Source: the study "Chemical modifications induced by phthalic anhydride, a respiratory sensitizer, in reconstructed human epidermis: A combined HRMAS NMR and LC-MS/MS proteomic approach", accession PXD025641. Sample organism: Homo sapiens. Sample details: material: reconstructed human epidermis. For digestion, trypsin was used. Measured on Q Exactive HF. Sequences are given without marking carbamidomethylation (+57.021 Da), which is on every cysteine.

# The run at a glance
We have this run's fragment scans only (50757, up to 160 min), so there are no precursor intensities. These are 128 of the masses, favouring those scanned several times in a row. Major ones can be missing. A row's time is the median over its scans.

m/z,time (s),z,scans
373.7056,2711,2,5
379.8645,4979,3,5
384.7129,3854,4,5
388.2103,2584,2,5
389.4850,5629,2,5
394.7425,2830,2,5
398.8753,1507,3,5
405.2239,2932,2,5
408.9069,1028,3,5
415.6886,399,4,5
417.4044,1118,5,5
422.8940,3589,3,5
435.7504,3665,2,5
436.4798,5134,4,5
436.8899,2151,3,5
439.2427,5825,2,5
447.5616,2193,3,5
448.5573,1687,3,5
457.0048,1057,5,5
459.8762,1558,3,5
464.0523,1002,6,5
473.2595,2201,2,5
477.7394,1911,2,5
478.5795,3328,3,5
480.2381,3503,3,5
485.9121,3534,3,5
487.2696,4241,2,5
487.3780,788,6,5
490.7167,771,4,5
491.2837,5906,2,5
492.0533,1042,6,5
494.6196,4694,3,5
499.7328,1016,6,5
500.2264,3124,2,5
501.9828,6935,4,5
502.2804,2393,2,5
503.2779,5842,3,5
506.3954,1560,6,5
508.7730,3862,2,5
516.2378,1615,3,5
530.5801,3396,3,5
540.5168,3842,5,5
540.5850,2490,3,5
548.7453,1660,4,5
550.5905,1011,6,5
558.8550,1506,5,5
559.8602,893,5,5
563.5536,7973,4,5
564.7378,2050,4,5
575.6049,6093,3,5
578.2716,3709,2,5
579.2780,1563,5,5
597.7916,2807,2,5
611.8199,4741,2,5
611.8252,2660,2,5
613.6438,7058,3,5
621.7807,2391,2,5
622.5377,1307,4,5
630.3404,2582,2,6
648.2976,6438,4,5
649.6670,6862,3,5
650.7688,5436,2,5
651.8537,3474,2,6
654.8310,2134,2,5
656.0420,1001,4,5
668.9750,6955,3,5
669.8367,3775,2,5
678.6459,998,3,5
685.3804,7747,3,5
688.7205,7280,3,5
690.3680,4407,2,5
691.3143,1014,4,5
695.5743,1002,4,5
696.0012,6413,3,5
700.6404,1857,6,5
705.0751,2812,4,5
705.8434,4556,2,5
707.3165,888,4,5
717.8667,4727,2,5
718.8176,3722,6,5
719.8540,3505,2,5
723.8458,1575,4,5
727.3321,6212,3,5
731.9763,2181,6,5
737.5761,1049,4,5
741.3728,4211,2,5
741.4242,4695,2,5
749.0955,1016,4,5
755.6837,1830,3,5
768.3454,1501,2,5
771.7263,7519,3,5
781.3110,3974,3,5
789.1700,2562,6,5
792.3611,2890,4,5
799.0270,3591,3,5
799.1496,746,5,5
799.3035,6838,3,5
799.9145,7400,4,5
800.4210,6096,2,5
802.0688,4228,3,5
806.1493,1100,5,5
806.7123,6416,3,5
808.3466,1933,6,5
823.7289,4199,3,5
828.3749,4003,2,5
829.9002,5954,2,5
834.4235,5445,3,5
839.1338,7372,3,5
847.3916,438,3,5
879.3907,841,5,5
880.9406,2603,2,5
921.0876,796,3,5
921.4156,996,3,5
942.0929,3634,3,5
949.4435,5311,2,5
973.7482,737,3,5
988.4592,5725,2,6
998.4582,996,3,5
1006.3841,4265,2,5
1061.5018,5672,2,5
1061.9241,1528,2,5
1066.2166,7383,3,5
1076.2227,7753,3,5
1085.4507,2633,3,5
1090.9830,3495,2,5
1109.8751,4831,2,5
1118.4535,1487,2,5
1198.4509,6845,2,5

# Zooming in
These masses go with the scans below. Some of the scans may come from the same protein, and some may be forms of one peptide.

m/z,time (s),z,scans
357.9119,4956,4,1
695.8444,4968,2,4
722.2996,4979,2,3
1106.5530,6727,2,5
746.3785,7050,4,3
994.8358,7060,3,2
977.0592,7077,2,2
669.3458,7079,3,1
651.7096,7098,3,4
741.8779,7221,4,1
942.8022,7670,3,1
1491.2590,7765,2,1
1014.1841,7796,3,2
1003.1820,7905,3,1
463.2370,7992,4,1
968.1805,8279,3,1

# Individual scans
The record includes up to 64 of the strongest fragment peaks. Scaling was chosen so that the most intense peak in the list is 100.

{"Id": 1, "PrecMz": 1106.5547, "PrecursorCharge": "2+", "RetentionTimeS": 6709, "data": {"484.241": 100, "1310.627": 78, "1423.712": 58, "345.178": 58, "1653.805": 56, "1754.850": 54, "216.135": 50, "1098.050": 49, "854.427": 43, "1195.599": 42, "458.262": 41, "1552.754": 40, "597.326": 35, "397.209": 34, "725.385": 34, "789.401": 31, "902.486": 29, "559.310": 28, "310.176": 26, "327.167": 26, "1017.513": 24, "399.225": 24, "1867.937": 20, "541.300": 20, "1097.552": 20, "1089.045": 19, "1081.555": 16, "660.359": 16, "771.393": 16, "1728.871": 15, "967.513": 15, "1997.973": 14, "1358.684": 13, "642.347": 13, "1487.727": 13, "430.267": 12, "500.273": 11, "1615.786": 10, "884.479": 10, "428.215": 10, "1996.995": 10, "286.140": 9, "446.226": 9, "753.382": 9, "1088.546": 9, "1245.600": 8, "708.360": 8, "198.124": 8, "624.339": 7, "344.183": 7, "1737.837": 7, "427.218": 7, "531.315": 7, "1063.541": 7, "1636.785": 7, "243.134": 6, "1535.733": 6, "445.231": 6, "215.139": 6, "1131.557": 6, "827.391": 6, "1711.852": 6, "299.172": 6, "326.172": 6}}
Ion assignments:
y2 +YK: 310.176
y3 +S: 397.209
y4 +S: 484.241
y5 +I: 597.326
y6 +Q: 725.385
y7 +E: 854.427
y8 +I: 967.513
y9 +N: 1081.555
y10 +N: 1195.599
y11 +D: 1310.627
y12 +I: 1423.712
y13 +E: 1552.754
y14 +T: 1653.805
y15 +T: 1754.850
y16 +L: 1867.937
b2 +SK: 216.135
b3 +E: 345.178
b4 +L: 458.262
b5 +T: 559.310
b6 +T: 660.359
b7 +E: 789.401
b8 +I: 902.486
b9 +D: 1017.513
b10 +N: 1131.557
b11 +N: 1245.600
b12 +I: 1358.684
b13 +E: 1487.727
b14 +Q: 1615.786
b15 +I: 1728.871
y6-NH3: 708.360
y9-H2O: 1063.541
y13-NH3: 1535.733
y14-NH3: 1636.785
y15-NH3: 1737.837
b2-H2O: 198.124
b3-H2O: 327.167
b5-H2O: 541.300
b6-H2O: 642.347
b7-H2O: 771.393
b8-H2O: 884.479
b15-NH3: 1711.852
a4: 430.267
a5: 531.315
prec-H2O^2+: 1097.552
prec-NH3^2+: 1098.050
LT internal: 215.139
EL internal: 243.134
ELT-H2O internal: 326.172
ELT internal: 344.183
ELTT internal: 445.231
Possible sequences:
#1 SKELTTEIDNNIEQISSYK (0.99)
Source protein: Keratin, type I cytoskeletal 10 (KRT10, P13645) (or a close relative)

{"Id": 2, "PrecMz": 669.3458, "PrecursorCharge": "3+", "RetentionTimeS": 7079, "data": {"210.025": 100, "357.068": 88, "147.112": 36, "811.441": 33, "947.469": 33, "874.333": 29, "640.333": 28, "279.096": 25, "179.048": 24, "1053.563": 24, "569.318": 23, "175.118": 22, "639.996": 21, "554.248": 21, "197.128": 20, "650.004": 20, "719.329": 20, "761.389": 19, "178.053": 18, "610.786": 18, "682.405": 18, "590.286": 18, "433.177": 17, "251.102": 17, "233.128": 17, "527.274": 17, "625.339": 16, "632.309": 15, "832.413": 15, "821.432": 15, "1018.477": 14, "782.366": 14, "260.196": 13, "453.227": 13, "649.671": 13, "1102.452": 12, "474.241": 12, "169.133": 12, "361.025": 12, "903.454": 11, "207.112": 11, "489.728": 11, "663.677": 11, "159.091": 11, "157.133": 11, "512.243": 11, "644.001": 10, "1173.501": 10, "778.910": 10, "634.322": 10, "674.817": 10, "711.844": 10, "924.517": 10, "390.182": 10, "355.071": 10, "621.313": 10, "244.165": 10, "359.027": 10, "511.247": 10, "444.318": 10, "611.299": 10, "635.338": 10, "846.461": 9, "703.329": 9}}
Ion assignments:
y1 +K: 147.112
y2 +L: 260.196
y4 +LA: 444.318
b5: 569.318
b6 +L: 682.405
b7 +E: 811.441
b8 +I: 924.517
Possible sequences:
#1 RNVQALEIELQSQLALK with an iron(III) ion in place of three protons (+52.911 Da); the site is not settled (0.40)
Source protein: Keratin, type I cytoskeletal 10 (KRT10, P13645) (or a close relative), if the peptide is right

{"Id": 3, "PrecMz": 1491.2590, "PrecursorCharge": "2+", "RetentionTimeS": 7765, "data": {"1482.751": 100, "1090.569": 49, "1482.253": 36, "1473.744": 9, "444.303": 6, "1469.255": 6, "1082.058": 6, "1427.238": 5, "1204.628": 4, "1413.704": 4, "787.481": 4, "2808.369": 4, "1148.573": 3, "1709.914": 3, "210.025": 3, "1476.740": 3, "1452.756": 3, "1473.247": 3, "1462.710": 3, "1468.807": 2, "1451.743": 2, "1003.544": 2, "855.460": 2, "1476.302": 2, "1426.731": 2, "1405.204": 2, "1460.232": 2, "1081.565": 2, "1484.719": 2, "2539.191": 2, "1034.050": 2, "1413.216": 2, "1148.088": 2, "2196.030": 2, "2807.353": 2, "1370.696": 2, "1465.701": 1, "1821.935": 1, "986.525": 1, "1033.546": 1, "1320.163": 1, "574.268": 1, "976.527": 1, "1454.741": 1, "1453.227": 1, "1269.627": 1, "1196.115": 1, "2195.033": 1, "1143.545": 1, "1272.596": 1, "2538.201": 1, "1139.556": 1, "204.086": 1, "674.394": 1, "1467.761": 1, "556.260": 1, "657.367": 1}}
Ion assignments:
y3 +LRR: 444.303
y5 +TE: 674.394
y6 +I: 787.481
y8 +SE: 1003.544
y14: 1709.914
y14^2+: 855.460
y16^2+ +IE: 976.527
y17^2+ +N: 1033.546
y18^2+ +N: 1090.569
y19^2+ +D: 1148.088
y20^2+ +I: 1204.628
y24^2+: 1426.731
b5: 574.268
b10: 1143.545
b11 +E: 1272.596
b19: 2195.033
b22 +ITE: 2538.201
y5-NH3: 657.367
y8-NH3: 986.525
y12-NH3: 1451.743
y15-NH3: 1821.935
y18-H2O^2+: 1081.565
y18-NH3^2+: 1082.058
y19-NH3^2+: 1139.556
y20-NH3^2+: 1196.115
b5-H2O: 556.260
prec-H2O^2+: 1482.253
prec-NH3^2+: 1482.751
y17^2+ M+1: 1034.050
y24^2+ M+1: 1427.238
y12-NH3 M+1: 1452.756
b19 M+1: 2196.030
b22 M+1: 2539.191
Possible sequences:
#1 ELTTEIDNNIEQISSYKSEITELRR (0.99)
Source protein: Keratin, type I cytoskeletal 10 (KRT10, P13645) (or a close relative)

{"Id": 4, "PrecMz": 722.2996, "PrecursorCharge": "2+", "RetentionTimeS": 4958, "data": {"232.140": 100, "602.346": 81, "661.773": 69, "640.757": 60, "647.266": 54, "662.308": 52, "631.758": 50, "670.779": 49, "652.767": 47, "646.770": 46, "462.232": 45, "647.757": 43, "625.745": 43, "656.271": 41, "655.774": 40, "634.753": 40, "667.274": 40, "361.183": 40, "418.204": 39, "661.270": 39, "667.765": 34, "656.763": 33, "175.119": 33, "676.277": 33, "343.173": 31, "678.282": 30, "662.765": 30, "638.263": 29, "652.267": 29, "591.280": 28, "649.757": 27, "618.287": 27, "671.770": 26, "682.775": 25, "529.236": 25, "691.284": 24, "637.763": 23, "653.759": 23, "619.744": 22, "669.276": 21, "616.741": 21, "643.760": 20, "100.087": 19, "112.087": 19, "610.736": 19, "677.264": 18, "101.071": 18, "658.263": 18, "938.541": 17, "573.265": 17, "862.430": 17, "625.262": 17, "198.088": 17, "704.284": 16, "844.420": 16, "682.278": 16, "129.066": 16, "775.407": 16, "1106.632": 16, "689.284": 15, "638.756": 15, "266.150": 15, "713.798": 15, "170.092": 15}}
Ion assignments:
y1 +R: 175.119
y2 +G: 232.140
y3 +E: 361.183
y4 +T: 462.232
y5 +E: 591.280
y6 +A: 662.308
y7 +L: 775.407
y8 +S: 862.430
y12^2+: 658.263
y3-H2O: 343.173
y5-H2O: 573.265
y8-H2O: 844.420
y12-NH3^2+: 649.757
b2-H2O: 198.088
a1: 101.071
prec-NH3^2+: 713.798
imm. R-NH3: 112.087
Possible sequences:
#1 QSLEASLAETEGR + an iron(III) ion in place of three protons (+52.911 Da) (site open) (0.90)
Source protein: Keratin, type I cytoskeletal 10 (KRT10, P13645) (or a close relative)

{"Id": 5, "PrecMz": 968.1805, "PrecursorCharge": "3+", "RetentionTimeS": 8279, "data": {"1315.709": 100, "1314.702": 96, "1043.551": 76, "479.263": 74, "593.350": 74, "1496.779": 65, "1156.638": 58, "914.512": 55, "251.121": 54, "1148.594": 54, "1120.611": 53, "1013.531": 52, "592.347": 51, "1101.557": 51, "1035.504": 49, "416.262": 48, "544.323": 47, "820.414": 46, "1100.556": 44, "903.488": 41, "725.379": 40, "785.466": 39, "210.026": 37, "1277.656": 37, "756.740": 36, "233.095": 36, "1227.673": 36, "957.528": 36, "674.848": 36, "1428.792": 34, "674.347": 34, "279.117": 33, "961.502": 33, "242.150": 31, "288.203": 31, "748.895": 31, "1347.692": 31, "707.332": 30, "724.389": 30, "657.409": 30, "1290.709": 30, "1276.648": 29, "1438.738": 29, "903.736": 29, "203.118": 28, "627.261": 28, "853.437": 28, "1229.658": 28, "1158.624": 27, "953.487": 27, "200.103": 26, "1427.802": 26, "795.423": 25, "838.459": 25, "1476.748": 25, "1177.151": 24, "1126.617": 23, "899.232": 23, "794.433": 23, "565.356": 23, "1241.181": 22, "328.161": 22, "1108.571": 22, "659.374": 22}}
Ion assignments:
y2 +IR: 288.203
y3 +Q: 416.262
y4 +Q: 544.323
y5 +L: 657.409
y6 +Q: 785.466
y7 +E: 914.512
y8 +E: 1043.551
y9 +L: 1156.638
y10 +A: 1227.673
y11 +S: 1314.702
y12 +I: 1427.802
b5: 707.332
b6 +L: 820.414
b8 +SQ: 1035.504
b9 +I: 1148.594
b10 +Q: 1276.648
b11 +A: 1347.692
b11^2+: 674.347
QAQ internal: 328.161
b11^2+ M+1: 674.848
b10 M+1: 1277.656
y11 M+1: 1315.709
Possible sequences:
#1 RYCVQLSQIQAQISALEEQLQQIR (0.99)
Source protein: Keratin, type I cytoskeletal 10 (KRT10, P13645) (or a close relative)

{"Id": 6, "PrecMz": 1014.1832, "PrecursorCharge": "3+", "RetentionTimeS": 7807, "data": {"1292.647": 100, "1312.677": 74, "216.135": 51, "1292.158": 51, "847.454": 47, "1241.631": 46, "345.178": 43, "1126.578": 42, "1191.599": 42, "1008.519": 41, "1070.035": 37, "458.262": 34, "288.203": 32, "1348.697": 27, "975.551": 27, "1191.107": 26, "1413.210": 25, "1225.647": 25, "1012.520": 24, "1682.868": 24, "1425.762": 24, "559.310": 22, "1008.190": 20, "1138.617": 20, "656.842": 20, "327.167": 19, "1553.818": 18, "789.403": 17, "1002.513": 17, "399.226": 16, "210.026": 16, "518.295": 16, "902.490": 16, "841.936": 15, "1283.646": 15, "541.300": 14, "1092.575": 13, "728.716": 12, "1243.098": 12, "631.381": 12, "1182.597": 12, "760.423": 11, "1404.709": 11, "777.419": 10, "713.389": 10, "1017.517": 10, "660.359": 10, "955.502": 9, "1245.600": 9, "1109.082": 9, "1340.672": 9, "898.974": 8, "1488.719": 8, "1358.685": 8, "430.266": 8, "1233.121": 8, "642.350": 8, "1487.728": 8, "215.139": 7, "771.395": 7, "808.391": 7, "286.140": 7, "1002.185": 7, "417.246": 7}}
Relative to scan 1, the neutral mass is about 828.43 Da heavier. Shared peaks include that scan's b5, b6, b7, b8, b9, b11, b12 and b13. Shifted by that mass: scan 1's y2 to 1138.617 (y9 here), y3 to 1225.647 (y10 here), y4 to 1312.677 (y11 here), y5 to 1425.762 (y12 here), y6 to 1553.818 (y13 here).
Ion assignments:
y2 +LR: 288.203
y3 +E: 417.246
y4 +T: 518.295
y5 +I: 631.381
y6 +E: 760.423
y7 +S: 847.454
y8 +K: 975.551
y9 +Y: 1138.617
y10 +S: 1225.647
y11 +S: 1312.677
y11^2+: 656.842
y12 +I: 1425.762
y12^2+: 713.389
y13 +Q: 1553.818
y13^2+: 777.419
y14 +E: 1682.868
y14^2+: 841.936
y16^2+ +NI: 955.502
y17^2+ +N: 1012.520
y18^2+ +D: 1070.035
y19^2+ +I: 1126.578
y20^2+ +E: 1191.107
y21^2+ +T: 1241.631
y22^2+ +T: 1292.158
y23^2+ +L: 1348.697
y24^2+ +E: 1413.210
b2 +SK: 216.135
b3 +E: 345.178
b4 +L: 458.262
b5 +T: 559.310
b6 +T: 660.359
b7 +E: 789.403
b8 +I: 902.490
b9 +D: 1017.517
b11 +NN: 1245.600
b12 +I: 1358.685
b13 +E: 1487.728
b14^2+ +Q: 808.391
y20-NH3^2+: 1182.597
y21-NH3^2+: 1233.121
y22-NH3^2+: 1283.646
y24-NH3^2+: 1404.709
b3-H2O: 327.167
b5-H2O: 541.300
b6-H2O: 642.350
b7-H2O: 771.395
b12-H2O: 1340.672
a4: 430.266
prec-H2O^3+: 1008.190
prec-NH3^3+: 1008.519
LT internal: 215.139
y20^2+ M+1: 1191.599
b13 M+1: 1488.719
Possible sequences:
#1 SKELTTEIDNNIEQISSYKSEITELR (0.99)
Source protein: Keratin, type I cytoskeletal 10 (KRT10, P13645) (or a close relative)

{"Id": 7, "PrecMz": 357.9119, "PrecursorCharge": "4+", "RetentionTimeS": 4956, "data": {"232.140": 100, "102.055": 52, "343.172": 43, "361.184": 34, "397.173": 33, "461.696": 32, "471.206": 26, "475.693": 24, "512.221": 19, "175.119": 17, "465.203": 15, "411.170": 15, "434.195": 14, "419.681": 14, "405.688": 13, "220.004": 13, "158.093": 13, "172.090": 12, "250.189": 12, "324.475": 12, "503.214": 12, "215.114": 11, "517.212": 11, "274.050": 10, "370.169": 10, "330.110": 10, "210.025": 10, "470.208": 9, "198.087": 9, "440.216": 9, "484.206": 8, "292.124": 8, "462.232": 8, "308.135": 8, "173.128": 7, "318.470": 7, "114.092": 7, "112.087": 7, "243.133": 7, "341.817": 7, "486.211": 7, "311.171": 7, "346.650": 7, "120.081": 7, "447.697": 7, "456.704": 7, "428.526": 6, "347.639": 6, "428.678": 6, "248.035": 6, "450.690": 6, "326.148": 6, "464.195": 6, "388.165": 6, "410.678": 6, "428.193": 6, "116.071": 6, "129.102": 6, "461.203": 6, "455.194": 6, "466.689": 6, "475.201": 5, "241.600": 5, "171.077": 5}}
Relative to scan 4, this peptide measures about 14.97 Da lighter. The peaks in common include that scan's y1, y2, y3 and y4.
Ion assignments:
y1 +R: 175.119
y2 +G: 232.140
y3 +E: 361.184
y4 +T: 462.232
y8^2+: 450.690
y9^2+ +A: 486.211
y1-NH3: 158.093
y2-NH3: 215.114
y3-H2O: 343.172
y3-H2O^2+: 172.090
b2-H2O: 198.087
b3-H2O: 311.171
b4-H2O: 440.216
imm. E: 102.055
imm. R-NH3: 112.087
Possible sequences:
#1 QSLEASLAETEGR plus a calcium ion in place of two protons (+37.947 Da), site not determined (0.90)
Source protein: Keratin, type I cytoskeletal 10 (KRT10, P13645) (or a close relative)

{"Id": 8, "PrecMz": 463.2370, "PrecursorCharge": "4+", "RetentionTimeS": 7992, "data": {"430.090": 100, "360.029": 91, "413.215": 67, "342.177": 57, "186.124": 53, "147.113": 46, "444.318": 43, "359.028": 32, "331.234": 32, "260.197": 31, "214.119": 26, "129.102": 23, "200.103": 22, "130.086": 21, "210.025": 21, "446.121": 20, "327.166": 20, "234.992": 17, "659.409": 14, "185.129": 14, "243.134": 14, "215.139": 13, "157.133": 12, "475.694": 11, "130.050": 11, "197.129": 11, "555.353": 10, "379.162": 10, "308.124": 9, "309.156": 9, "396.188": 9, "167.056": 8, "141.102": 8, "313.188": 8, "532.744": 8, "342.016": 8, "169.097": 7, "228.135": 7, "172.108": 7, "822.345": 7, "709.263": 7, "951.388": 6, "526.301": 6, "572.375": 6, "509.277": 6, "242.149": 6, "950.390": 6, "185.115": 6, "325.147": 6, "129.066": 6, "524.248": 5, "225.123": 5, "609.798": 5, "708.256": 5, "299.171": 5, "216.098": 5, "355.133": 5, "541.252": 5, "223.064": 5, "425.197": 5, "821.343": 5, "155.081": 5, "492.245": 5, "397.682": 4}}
Ion assignments:
y1 +K: 147.113
y2 +L: 260.197
y3 +A: 331.234
y4 +L: 444.318
y5 +Q: 572.375
y6 +S: 659.409
b2 +NV: 214.119
b3 +Q: 342.177
b4 +A: 413.215
b5 +L: 526.301
b6 +E(fe): 708.256
b7 +I: 821.343
y1-H2O: 129.102
y1-NH3: 130.086
y5-NH3: 555.353
b3-NH3: 325.147
b4-NH3: 396.188
b5-NH3: 509.277
a2: 186.124
AL-CO internal: 157.133
QA-CO internal: 172.108
AL internal: 185.129
QA internal: 200.103
IE-CO internal: 215.139
QS internal: 216.098
IE-H2O internal: 225.123
VQ internal: 228.135
LQ internal: 242.149
IE internal: 243.134
VQA internal: 299.171
QAL internal: 313.188
Possible sequences:
#1 NVQALEIELQSQLALK with an iron(III) ion in place of three protons (+52.911 Da); the site is not settled (0.90)
Source protein: Keratin, type I cytoskeletal 10 (KRT10, P13645) (or a close relative)

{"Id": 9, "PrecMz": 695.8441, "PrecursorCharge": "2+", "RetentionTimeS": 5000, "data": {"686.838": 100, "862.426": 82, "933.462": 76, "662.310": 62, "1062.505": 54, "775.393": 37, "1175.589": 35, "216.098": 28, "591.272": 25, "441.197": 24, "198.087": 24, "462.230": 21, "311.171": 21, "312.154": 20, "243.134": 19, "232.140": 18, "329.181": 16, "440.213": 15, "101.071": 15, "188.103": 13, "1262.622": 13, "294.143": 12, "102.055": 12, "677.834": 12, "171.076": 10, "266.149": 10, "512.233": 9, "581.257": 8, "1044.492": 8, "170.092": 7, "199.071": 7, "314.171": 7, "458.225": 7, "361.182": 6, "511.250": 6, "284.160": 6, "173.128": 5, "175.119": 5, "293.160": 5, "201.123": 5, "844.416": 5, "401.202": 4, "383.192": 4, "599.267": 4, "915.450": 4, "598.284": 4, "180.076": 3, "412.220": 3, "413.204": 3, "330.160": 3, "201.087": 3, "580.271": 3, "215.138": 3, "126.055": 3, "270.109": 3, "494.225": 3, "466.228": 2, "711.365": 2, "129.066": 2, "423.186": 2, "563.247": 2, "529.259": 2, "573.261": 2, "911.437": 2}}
Compared with scan 7, the neutral mass is about 37.94 Da lighter. The peaks in common include scan 7's y1, y2, y3 and y4.
Ion assignments:
y1 +R: 175.119
y2 +G: 232.140
y3 +E: 361.182
y4 +T: 462.230
y5 +E: 591.272
y6 +A: 662.310
y7 +L: 775.393
y8 +S: 862.426
y9 +A: 933.462
y10 +E: 1062.505
y11 +L: 1175.589
y12 +S: 1262.622
b2 +QS: 216.098
b3 +L: 329.181
b4 +E: 458.225
b5 +A: 529.259
y5-H2O: 573.261
y8-H2O: 844.416
y9-H2O: 915.450
y10-H2O: 1044.492
b2-H2O: 198.087
b2-NH3: 199.071
b3-H2O: 311.171
b3-NH3: 312.154
b4-H2O: 440.213
b4-NH3: 441.197
b5-H2O: 511.250
b5-NH3: 512.233
b6-H2O: 598.284
b6-NH3: 599.267
b7-H2O: 711.365
b9-H2O: 911.437
a1: 101.071
a2: 188.103
prec-H2O^2+: 686.838
SL-CO internal: 173.128
EA internal: 201.087
SL internal: 201.123
LE-CO internal: 215.138
LE internal: 243.134
LEA internal: 314.171
SLEA internal: 401.202
imm. E: 102.055
Possible sequences:
#1 QSLEASLAETEGR (0.99)
Source protein: Keratin, type I cytoskeletal 10 (KRT10, P13645) (or a close relative)

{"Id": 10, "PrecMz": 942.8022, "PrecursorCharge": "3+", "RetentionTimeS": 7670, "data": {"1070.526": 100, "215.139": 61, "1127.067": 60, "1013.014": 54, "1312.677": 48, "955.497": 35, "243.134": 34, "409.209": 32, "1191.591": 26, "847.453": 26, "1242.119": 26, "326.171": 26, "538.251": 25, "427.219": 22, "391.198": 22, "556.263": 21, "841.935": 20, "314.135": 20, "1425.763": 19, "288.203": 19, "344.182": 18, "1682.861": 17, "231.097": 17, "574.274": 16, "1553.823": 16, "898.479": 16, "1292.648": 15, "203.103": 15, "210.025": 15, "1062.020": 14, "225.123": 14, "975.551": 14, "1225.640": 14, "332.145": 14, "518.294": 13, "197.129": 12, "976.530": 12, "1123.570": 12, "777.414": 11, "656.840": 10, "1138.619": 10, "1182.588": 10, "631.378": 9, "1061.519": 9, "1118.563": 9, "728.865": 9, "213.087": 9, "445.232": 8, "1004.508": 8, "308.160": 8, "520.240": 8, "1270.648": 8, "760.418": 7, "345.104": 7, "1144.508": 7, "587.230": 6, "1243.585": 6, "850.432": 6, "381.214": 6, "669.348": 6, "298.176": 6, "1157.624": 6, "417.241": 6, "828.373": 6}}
Compared with scan 3, the neutral mass is about 155.12 Da lighter. The peaks in common include scan 3's b5. Shifted by that mass, divided by the ion's charge: scan 3's y18^2+ to 1013.014 (y17^2+ here), y19^2+ to 1070.526 (y18^2+ here), y20^2+ to 1127.067 (y19^2+ here).
Ion assignments:
y2 +LR: 288.203
y4 +TE: 518.294
y5 +I: 631.378
y6 +E: 760.418
y7 +S: 847.453
y8 +K: 975.551
y9 +Y: 1138.619
y10 +S: 1225.640
y11 +S: 1312.677
y11^2+: 656.840
y12 +I: 1425.763
y13 +Q: 1553.823
y13^2+: 777.414
y14 +E: 1682.861
y14^2+: 841.935
y15^2+ +I: 898.479
y16^2+ +N: 955.497
y17^2+ +N(deam): 1013.014
y18^2+ +D: 1070.526
y19^2+ +I: 1127.067
y20^2+ +E: 1191.591
y21^2+ +T: 1242.119
y22^2+ +T: 1292.648
b2 +EL: 243.134
b3 +T: 344.182
b4 +T: 445.232
b5 +E: 574.274
y17-NH3^2+: 1004.508
y18-H2O^2+: 1061.519
y18-NH3^2+: 1062.020
y19-NH3^2+: 1118.563
y20-H2O^2+: 1182.588
b2-H2O: 225.123
b3-H2O: 326.171
b4-H2O: 427.219
b5-H2O: 556.263
b6-H2O: 669.348
a2: 215.139
TT internal: 203.103
TE-H2O internal: 213.087
TE internal: 231.097
TTE-H2O internal: 314.135
TTE internal: 332.145
DN(deam)N internal: 345.104
Possible sequences:
#1 ELTTEIDN(deam)NIEQISSYKSEITELR (0.90)
#2 ELTTEIDNN(deam)IEQISSYKSEITELR (0.10)
The fragments leave the site open.
Source protein: Keratin, type I cytoskeletal 10 (KRT10, P13645) (or a close relative)

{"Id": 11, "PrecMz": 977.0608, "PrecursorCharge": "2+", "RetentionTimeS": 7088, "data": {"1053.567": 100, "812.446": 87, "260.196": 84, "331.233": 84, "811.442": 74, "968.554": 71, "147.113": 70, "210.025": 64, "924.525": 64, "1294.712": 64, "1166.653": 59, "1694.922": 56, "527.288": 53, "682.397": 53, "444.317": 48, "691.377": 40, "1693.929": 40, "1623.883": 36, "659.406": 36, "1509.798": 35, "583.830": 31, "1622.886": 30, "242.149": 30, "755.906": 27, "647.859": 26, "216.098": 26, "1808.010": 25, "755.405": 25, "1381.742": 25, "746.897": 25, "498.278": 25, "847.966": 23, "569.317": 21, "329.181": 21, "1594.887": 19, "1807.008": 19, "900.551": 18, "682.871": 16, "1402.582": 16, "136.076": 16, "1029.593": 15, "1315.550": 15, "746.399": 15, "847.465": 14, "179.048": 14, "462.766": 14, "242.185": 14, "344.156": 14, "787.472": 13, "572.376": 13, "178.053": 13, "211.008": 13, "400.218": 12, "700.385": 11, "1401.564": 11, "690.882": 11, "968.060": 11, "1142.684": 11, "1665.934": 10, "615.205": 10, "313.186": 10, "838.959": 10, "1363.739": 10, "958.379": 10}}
Compared with scan 8, this peptide measures about 103.19 Da heavier. The peaks in common include that scan's y1, y2, y3, y4, y5 and y6. Moved by the same mass: that scan's b6 to 811.442 (b7 here), b7 to 924.525 (b8 here).
Ion assignments:
y1 +K: 147.113
y2 +L: 260.196
y3 +A: 331.233
y4 +L: 444.317
y5 +Q: 572.376
y6 +S: 659.406
y7 +Q: 787.472
y8 +L: 900.551
y9 +E: 1029.593
y10 +I: 1142.684
b4: 498.278
b5 +A: 569.317
b6 +L: 682.397
b7 +E: 811.442
b8 +I: 924.525
b8^2+: 462.766
b9 +E: 1053.567
b9^2+: 527.288
b10 +L: 1166.653
b10^2+: 583.830
b11 +Q: 1294.712
b11^2+: 647.859
b12 +S: 1381.742
b12^2+: 691.377
b13 +Q: 1509.798
b13^2+: 755.405
b14 +L: 1622.886
b15 +A: 1693.929
b15^2+: 847.465
b16 +L: 1807.008
y2-H2O: 242.185
y15-NH3: 1665.934
b12-H2O: 1363.739
b13-H2O^2+: 746.399
b13-NH3^2+: 746.897
b15-NH3^2+: 838.959
a14: 1594.887
prec-H2O^2+: 968.060
prec-NH3^2+: 968.554
QS internal: 216.098
LQ internal: 242.149
QAL internal: 313.186
LQS internal: 329.181
QSQ internal: 344.156
SQLA internal: 400.218
b13^2+ M+1: 755.906
b15^2+ M+1: 847.966
b14 M+1: 1623.883
b15 M+1: 1694.922
b16 M+1: 1808.010
Possible sequences:
#1 RNVQALEIELQSQLALK (0.99)
Source protein: Keratin, type I cytoskeletal 10 (KRT10, P13645) (or a close relative)

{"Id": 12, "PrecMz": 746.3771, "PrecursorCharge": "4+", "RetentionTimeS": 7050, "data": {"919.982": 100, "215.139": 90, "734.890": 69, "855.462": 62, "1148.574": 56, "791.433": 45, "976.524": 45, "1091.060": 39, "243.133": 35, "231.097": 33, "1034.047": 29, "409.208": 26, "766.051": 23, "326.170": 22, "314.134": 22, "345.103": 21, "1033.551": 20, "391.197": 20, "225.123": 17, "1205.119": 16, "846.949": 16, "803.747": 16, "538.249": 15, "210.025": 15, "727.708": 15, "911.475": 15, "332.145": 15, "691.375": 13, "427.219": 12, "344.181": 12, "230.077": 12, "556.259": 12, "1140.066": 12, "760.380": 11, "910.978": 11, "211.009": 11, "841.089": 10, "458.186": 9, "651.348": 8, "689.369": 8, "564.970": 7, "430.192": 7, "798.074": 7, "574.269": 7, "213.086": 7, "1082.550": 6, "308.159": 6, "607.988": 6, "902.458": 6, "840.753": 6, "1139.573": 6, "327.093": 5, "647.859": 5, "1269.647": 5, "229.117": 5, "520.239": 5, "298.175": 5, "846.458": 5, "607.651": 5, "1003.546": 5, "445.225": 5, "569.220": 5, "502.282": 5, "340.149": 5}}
Relative to scan 3, this peptide measures about 0.98 Da heavier. Recurring here: scan 3's b5, y8, y14^2+, y16^2+ and y17^2+. Shifted by that mass, divided by the ion's charge: scan 3's y18^2+ to 1091.060, y19^2+ to 1148.574, y20^2+ to 1205.119.
Ion assignments:
y8: 1003.546
y8^2+: 502.282
y10^2+ +YK: 647.859
y11^2+ +S: 691.375
y12^2+ +S: 734.890
y13^2+ +I: 791.433
y14^2+ +Q: 855.462
y15^2+ +E: 919.982
y16^2+ +I: 976.524
y16^3+: 651.348
y17^2+ +N: 1033.551
y17^3+: 689.369
y18^2+ +N(deam): 1091.060
y18^3+: 727.708
y19^2+ +D: 1148.574
y19^3+: 766.051
y20^2+ +I: 1205.119
y20^3+: 803.747
y21^2+ +E: 1269.647
b2 +EL: 243.133
b3 +T: 344.181
b4 +T: 445.225
b5 +E: 574.269
y14-H2O^2+: 846.458
y14-NH3^2+: 846.949
y15-H2O^2+: 910.978
y15-NH3^2+: 911.475
y18-NH3^2+: 1082.550
y19-H2O^2+: 1139.573
y19-NH3^2+: 1140.066
b2-H2O: 225.123
b3-H2O: 326.170
b4-H2O: 427.219
b5-H2O: 556.259
a2: 215.139
TE-H2O internal: 213.086
ID internal: 229.117
N(deam)N internal: 230.077
TE internal: 231.097
TTE-H2O internal: 314.134
TTE internal: 332.145
DN(deam)N internal: 345.103
IDN(deam)N internal: 458.186
y17^2+ M+1: 1034.047
Possible sequences:
#1 ELTTEIDN(deam)NIEQISSYKSEITELRR (0.60)
#2 ELTTEIDNN(deam)IEQISSYKSEITELRR (0.40)
The fragments leave the site open.
Source protein: Keratin, type I cytoskeletal 10 (KRT10, P13645) (or a close relative)

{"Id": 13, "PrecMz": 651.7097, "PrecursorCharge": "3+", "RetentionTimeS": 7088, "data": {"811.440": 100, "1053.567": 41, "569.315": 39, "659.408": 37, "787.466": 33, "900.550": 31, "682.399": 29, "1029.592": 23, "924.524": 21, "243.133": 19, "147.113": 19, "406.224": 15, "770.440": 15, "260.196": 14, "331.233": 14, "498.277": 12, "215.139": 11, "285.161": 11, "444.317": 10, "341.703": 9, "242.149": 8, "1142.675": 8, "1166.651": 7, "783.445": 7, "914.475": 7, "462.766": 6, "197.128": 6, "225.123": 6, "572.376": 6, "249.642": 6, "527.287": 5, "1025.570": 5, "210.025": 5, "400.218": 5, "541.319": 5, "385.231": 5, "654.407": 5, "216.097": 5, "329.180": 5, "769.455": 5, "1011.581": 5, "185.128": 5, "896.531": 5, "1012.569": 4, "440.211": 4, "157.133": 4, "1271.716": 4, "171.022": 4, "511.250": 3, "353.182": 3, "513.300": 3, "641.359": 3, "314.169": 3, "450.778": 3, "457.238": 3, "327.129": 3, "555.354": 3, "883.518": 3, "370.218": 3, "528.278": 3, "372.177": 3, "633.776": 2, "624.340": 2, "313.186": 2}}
The same neutral mass as scan 11, in a different charge state and at about the same time. Shared peaks include scan 11's y3, y4, y5, y6, y7, y8, y9 and y10.
Ion assignments:
y1 +K: 147.113
y2 +L: 260.196
y3 +A: 331.233
y4 +L: 444.317
y5 +Q: 572.376
y6 +S: 659.408
y7 +Q: 787.466
y8 +L: 900.550
y8^2+: 450.778
y9 +E: 1029.592
y10 +I: 1142.675
y11 +E: 1271.716
b3 +RNV: 370.218
b4 +Q: 498.277
b4^2+: 249.642
b5 +A: 569.315
b5^2+: 285.161
b6 +L: 682.399
b6^2+: 341.703
b7 +E: 811.440
b7^2+: 406.224
b8 +I: 924.524
b8^2+: 462.766
b9 +E: 1053.567
b9^2+: 527.287
b10 +L: 1166.651
y5-NH3: 555.354
y7-H2O: 769.455
y7-NH3: 770.440
y7-H2O^2+: 385.231
y8-NH3: 883.518
y9-H2O: 1011.581
y9-NH3: 1012.569
y14-H2O^2+: 783.445
a5: 541.319
a6: 654.407
a8: 896.531
a9: 1025.570
AL-CO internal: 157.133
AL internal: 185.128
LE-CO internal: 215.139
QS internal: 216.097
LE-H2O internal: 225.123
LQ internal: 242.149
LE internal: 243.133
QAL internal: 313.186
ALE internal: 314.169
LQS internal: 329.180
EIE internal: 372.177
SQLA internal: 400.218
LQSQ internal: 457.238
Possible sequences:
#1 RNVQALEIELQSQLALK (0.99)
Source protein: Keratin, type I cytoskeletal 10 (KRT10, P13645) (or a close relative)

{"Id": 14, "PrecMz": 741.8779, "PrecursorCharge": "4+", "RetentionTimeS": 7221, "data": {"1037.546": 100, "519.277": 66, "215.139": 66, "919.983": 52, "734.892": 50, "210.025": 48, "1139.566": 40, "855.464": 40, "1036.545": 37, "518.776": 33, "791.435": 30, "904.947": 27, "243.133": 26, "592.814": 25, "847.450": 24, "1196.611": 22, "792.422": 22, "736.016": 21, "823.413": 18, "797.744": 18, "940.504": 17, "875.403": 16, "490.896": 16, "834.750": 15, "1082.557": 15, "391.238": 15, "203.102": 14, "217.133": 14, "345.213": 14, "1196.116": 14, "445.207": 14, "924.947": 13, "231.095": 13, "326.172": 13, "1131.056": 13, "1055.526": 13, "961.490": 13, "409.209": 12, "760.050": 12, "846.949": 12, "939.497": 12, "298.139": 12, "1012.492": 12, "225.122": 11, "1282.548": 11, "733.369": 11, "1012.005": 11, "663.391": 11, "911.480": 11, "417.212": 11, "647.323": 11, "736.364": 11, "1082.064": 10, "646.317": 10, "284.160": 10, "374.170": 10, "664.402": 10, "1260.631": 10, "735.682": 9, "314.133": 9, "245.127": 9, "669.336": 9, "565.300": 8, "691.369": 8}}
Ion assignments:
y11^2+: 691.369
y12^2+ +S: 734.892
y13^2+ +I: 791.435
y14^2+ +Q: 855.464
y15^2+ +E: 919.983
y18^2+ +N(-nh3)NI: 1082.064
y19^2+ +D: 1139.566
y19^3+: 760.050
y20^2+ +I: 1196.116
y20^3+: 797.744
y21^2+ +E: 1260.631
b2 +EL: 243.133
y14-NH3^2+: 846.949
y15-NH3^2+: 911.480
y19-NH3^2+: 1131.056
b2-H2O: 225.122
b3-H2O: 326.172
b6-H2O: 669.336
a2: 215.139
y14-NH3^2+ M+1: 847.450
y18^2+ M+1: 1082.557
y20^2+ M+1: 1196.611
Possible sequences:
#1 ELTTEIDN(-nh3)NIEQISSYKSEITELRR (0.20)
#2 ELTTEIDNN(-nh3)IEQISSYKSEITELRR (0.20)
The fragments leave the site open.
Source protein: Keratin, type I cytoskeletal 10 (KRT10, P13645) (or a close relative), if the peptide is right

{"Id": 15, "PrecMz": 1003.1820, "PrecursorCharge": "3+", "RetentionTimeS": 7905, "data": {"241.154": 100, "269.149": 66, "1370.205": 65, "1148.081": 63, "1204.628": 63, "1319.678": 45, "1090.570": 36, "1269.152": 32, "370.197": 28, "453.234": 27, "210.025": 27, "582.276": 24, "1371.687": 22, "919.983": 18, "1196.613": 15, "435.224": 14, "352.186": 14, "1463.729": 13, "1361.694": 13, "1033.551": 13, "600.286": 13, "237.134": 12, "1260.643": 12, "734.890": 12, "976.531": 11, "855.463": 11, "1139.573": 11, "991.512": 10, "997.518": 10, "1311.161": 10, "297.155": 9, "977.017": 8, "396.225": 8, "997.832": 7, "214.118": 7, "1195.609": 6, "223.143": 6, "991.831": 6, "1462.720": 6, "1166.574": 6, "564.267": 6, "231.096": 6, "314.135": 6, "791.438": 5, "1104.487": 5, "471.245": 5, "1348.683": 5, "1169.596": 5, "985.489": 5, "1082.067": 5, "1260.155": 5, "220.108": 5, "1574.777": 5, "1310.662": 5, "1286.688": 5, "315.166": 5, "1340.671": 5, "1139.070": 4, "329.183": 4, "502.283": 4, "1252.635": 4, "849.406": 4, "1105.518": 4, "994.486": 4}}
Against scan 3, this peptide measures about 26.02 Da heavier. Shared peaks include that scan's y14^2+, y16^2+, y17^2+, y18^2+, y19^2+ and y20^2+. Moved by the same mass: scan 3's b5 to 600.286.
Ion assignments:
y8^2+: 502.283
y12^2+: 734.890
y13^2+ +I: 791.438
y14^2+ +Q: 855.463
y15^2+ +E: 919.983
y16^2+ +I: 976.531
y17^2+ +N: 1033.551
y18^2+ +N: 1090.570
y19^2+ +D: 1148.081
y20^2+ +I: 1204.628
y21^2+ +E: 1269.152
y22^2+ +T: 1319.678
y23^2+ +T: 1370.205
b2 +(+26)-EL: 269.149
b3 +T: 370.197
b4 +T: 471.245
b5 +E: 600.286
y5-NH3^2+: 329.183
y18-NH3^2+: 1082.067
y19-H2O^2+: 1139.070
y19-NH3^2+: 1139.573
y20-H2O^2+: 1195.609
y21-H2O^2+: 1260.155
y21-NH3^2+: 1260.643
y22-H2O^2+: 1310.662
y22-NH3^2+: 1311.161
y23-NH3^2+: 1361.694
b3-H2O: 352.186
b4-H2O: 453.234
b5-H2O: 582.276
b17-NH3^2+: 994.486
a2: 241.154
prec-NH3^3+: 997.518
TE internal: 231.096
Possible sequences:
#1 (+26)-ELTTEIDNNIEQISSYKSEITELRR (0.90)
Source protein: Keratin, type I cytoskeletal 10 (KRT10, P13645) (or a close relative)

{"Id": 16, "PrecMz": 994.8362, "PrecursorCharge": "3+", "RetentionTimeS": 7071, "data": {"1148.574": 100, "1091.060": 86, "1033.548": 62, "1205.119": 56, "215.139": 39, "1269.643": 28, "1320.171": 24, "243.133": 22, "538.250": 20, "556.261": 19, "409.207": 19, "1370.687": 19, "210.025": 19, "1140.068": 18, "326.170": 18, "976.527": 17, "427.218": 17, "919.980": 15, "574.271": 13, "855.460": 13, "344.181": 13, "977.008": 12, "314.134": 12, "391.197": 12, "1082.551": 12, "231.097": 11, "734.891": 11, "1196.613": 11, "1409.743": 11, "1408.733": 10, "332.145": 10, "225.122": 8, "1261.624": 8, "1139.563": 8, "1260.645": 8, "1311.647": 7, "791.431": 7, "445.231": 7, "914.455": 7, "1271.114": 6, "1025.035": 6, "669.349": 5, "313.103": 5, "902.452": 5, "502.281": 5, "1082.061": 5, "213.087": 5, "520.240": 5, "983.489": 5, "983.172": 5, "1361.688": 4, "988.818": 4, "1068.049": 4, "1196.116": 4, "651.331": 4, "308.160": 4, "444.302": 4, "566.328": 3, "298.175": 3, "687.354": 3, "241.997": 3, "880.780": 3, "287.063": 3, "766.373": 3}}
Compared with scan 3, this peptide measures about 0.98 Da heavier. The peaks in common include that scan's b5, y3, y14^2+, y16^2+ and y17^2+. Moved by the same mass, divided by the ion's charge: that scan's y18^2+ to 1091.060, y19^2+ to 1148.574, y20^2+ to 1205.119.
Ion assignments:
y3 +LRR: 444.302
y8^2+: 502.281
y9^2+ +K: 566.328
y12^2+ +SSY: 734.891
y13^2+ +I: 791.431
y14^2+ +Q: 855.460
y15^2+ +E: 919.980
y16^2+ +I: 976.527
y17^2+ +N: 1033.548
y18^2+ +N(deam): 1091.060
y19^2+ +D: 1148.574
y20^2+ +I: 1205.119
y21^2+ +E: 1269.643
y22^2+ +T: 1320.171
y23^2+ +T: 1370.687
b2 +EL: 243.133
b3 +T: 344.181
b4 +T: 445.231
b5 +E: 574.271
b6 +I: 687.354
y17-NH3^2+: 1025.035
y18-H2O^2+: 1082.061
y18-NH3^2+: 1082.551
y19-H2O^2+: 1139.563
y19-NH3^2+: 1140.068
y20-H2O^2+: 1196.116
y20-NH3^2+: 1196.613
y21-H2O^2+: 1260.645
y22-NH3^2+: 1311.647
y23-H2O^2+: 1361.688
b2-H2O: 225.122
b3-H2O: 326.170
b4-H2O: 427.218
b5-H2O: 556.261
b6-H2O: 669.349
a2: 215.139
prec-H2O^3+: 988.818
TE-H2O internal: 213.087
TE internal: 231.097
TTE-H2O internal: 314.134
TTE internal: 332.145
Possible sequences:
#1 ELTTEIDN(deam)NIEQISSYKSEITELRR (0.95)
Source protein: Keratin, type I cytoskeletal 10 (KRT10, P13645) (or a close relative)

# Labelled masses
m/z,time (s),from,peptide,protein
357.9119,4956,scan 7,"QSLEASLAETEGR and a calcium ion in place of two protons (+37.947 Da), position not fixed by the fragments",KRT10 (or a close relative)
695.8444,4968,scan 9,QSLEASLAETEGR,KRT10 (or a close relative)
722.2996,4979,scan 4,QSLEASLAETEGR with an iron(III) ion in place of three protons (+52.911 Da) (unlocalised),KRT10 (or a close relative)
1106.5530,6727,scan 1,SKELTTEIDNNIEQISSYK,KRT10 (or a close relative)
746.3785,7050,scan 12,ELTTEIDN(deam)NIEQISSYKSEITELRR (site uncertain),KRT10 (or a close relative)
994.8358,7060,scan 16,ELTTEIDN(deam)NIEQISSYKSEITELRR,KRT10 (or a close relative)
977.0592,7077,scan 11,RNVQALEIELQSQLALK,KRT10 (or a close relative)
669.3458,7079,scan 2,"RNVQALEIELQSQLALK plus an iron(III) ion in place of three protons (+52.911 Da), site not determined (only a guess)","KRT10 (or a close relative), if the peptide is right"
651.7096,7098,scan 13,RNVQALEIELQSQLALK,KRT10 (or a close relative)
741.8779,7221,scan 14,ELTTEIDN(-nh3)NIEQISSYKSEITELRR (only a guess),"KRT10 (or a close relative), if the peptide is right"
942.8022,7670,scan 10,ELTTEIDN(deam)NIEQISSYKSEITELR (site uncertain),KRT10 (or a close relative)
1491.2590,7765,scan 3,ELTTEIDNNIEQISSYKSEITELRR,KRT10 (or a close relative)
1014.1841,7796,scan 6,SKELTTEIDNNIEQISSYKSEITELR,KRT10 (or a close relative)
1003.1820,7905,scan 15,(+26)-ELTTEIDNNIEQISSYKSEITELRR,KRT10 (or a close relative)
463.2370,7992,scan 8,NVQALEIELQSQLALK with an iron(III) ion in place of three protons (+52.911 Da) (unlocalised),KRT10 (or a close relative)
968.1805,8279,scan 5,RYCVQLSQIQAQISALEEQLQQIR,KRT10 (or a close relative)

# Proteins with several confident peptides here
- Scans 1, 3, 4, 5, 6, 7, 8, 9, 10, 11, 12, 13, 15 and 16: 8 peptides of Keratin, type I cytoskeletal 10 (KRT10, P13645). These scans cover residues 344-422 of its 584 residues. Scans 2 and 14 may belong here too.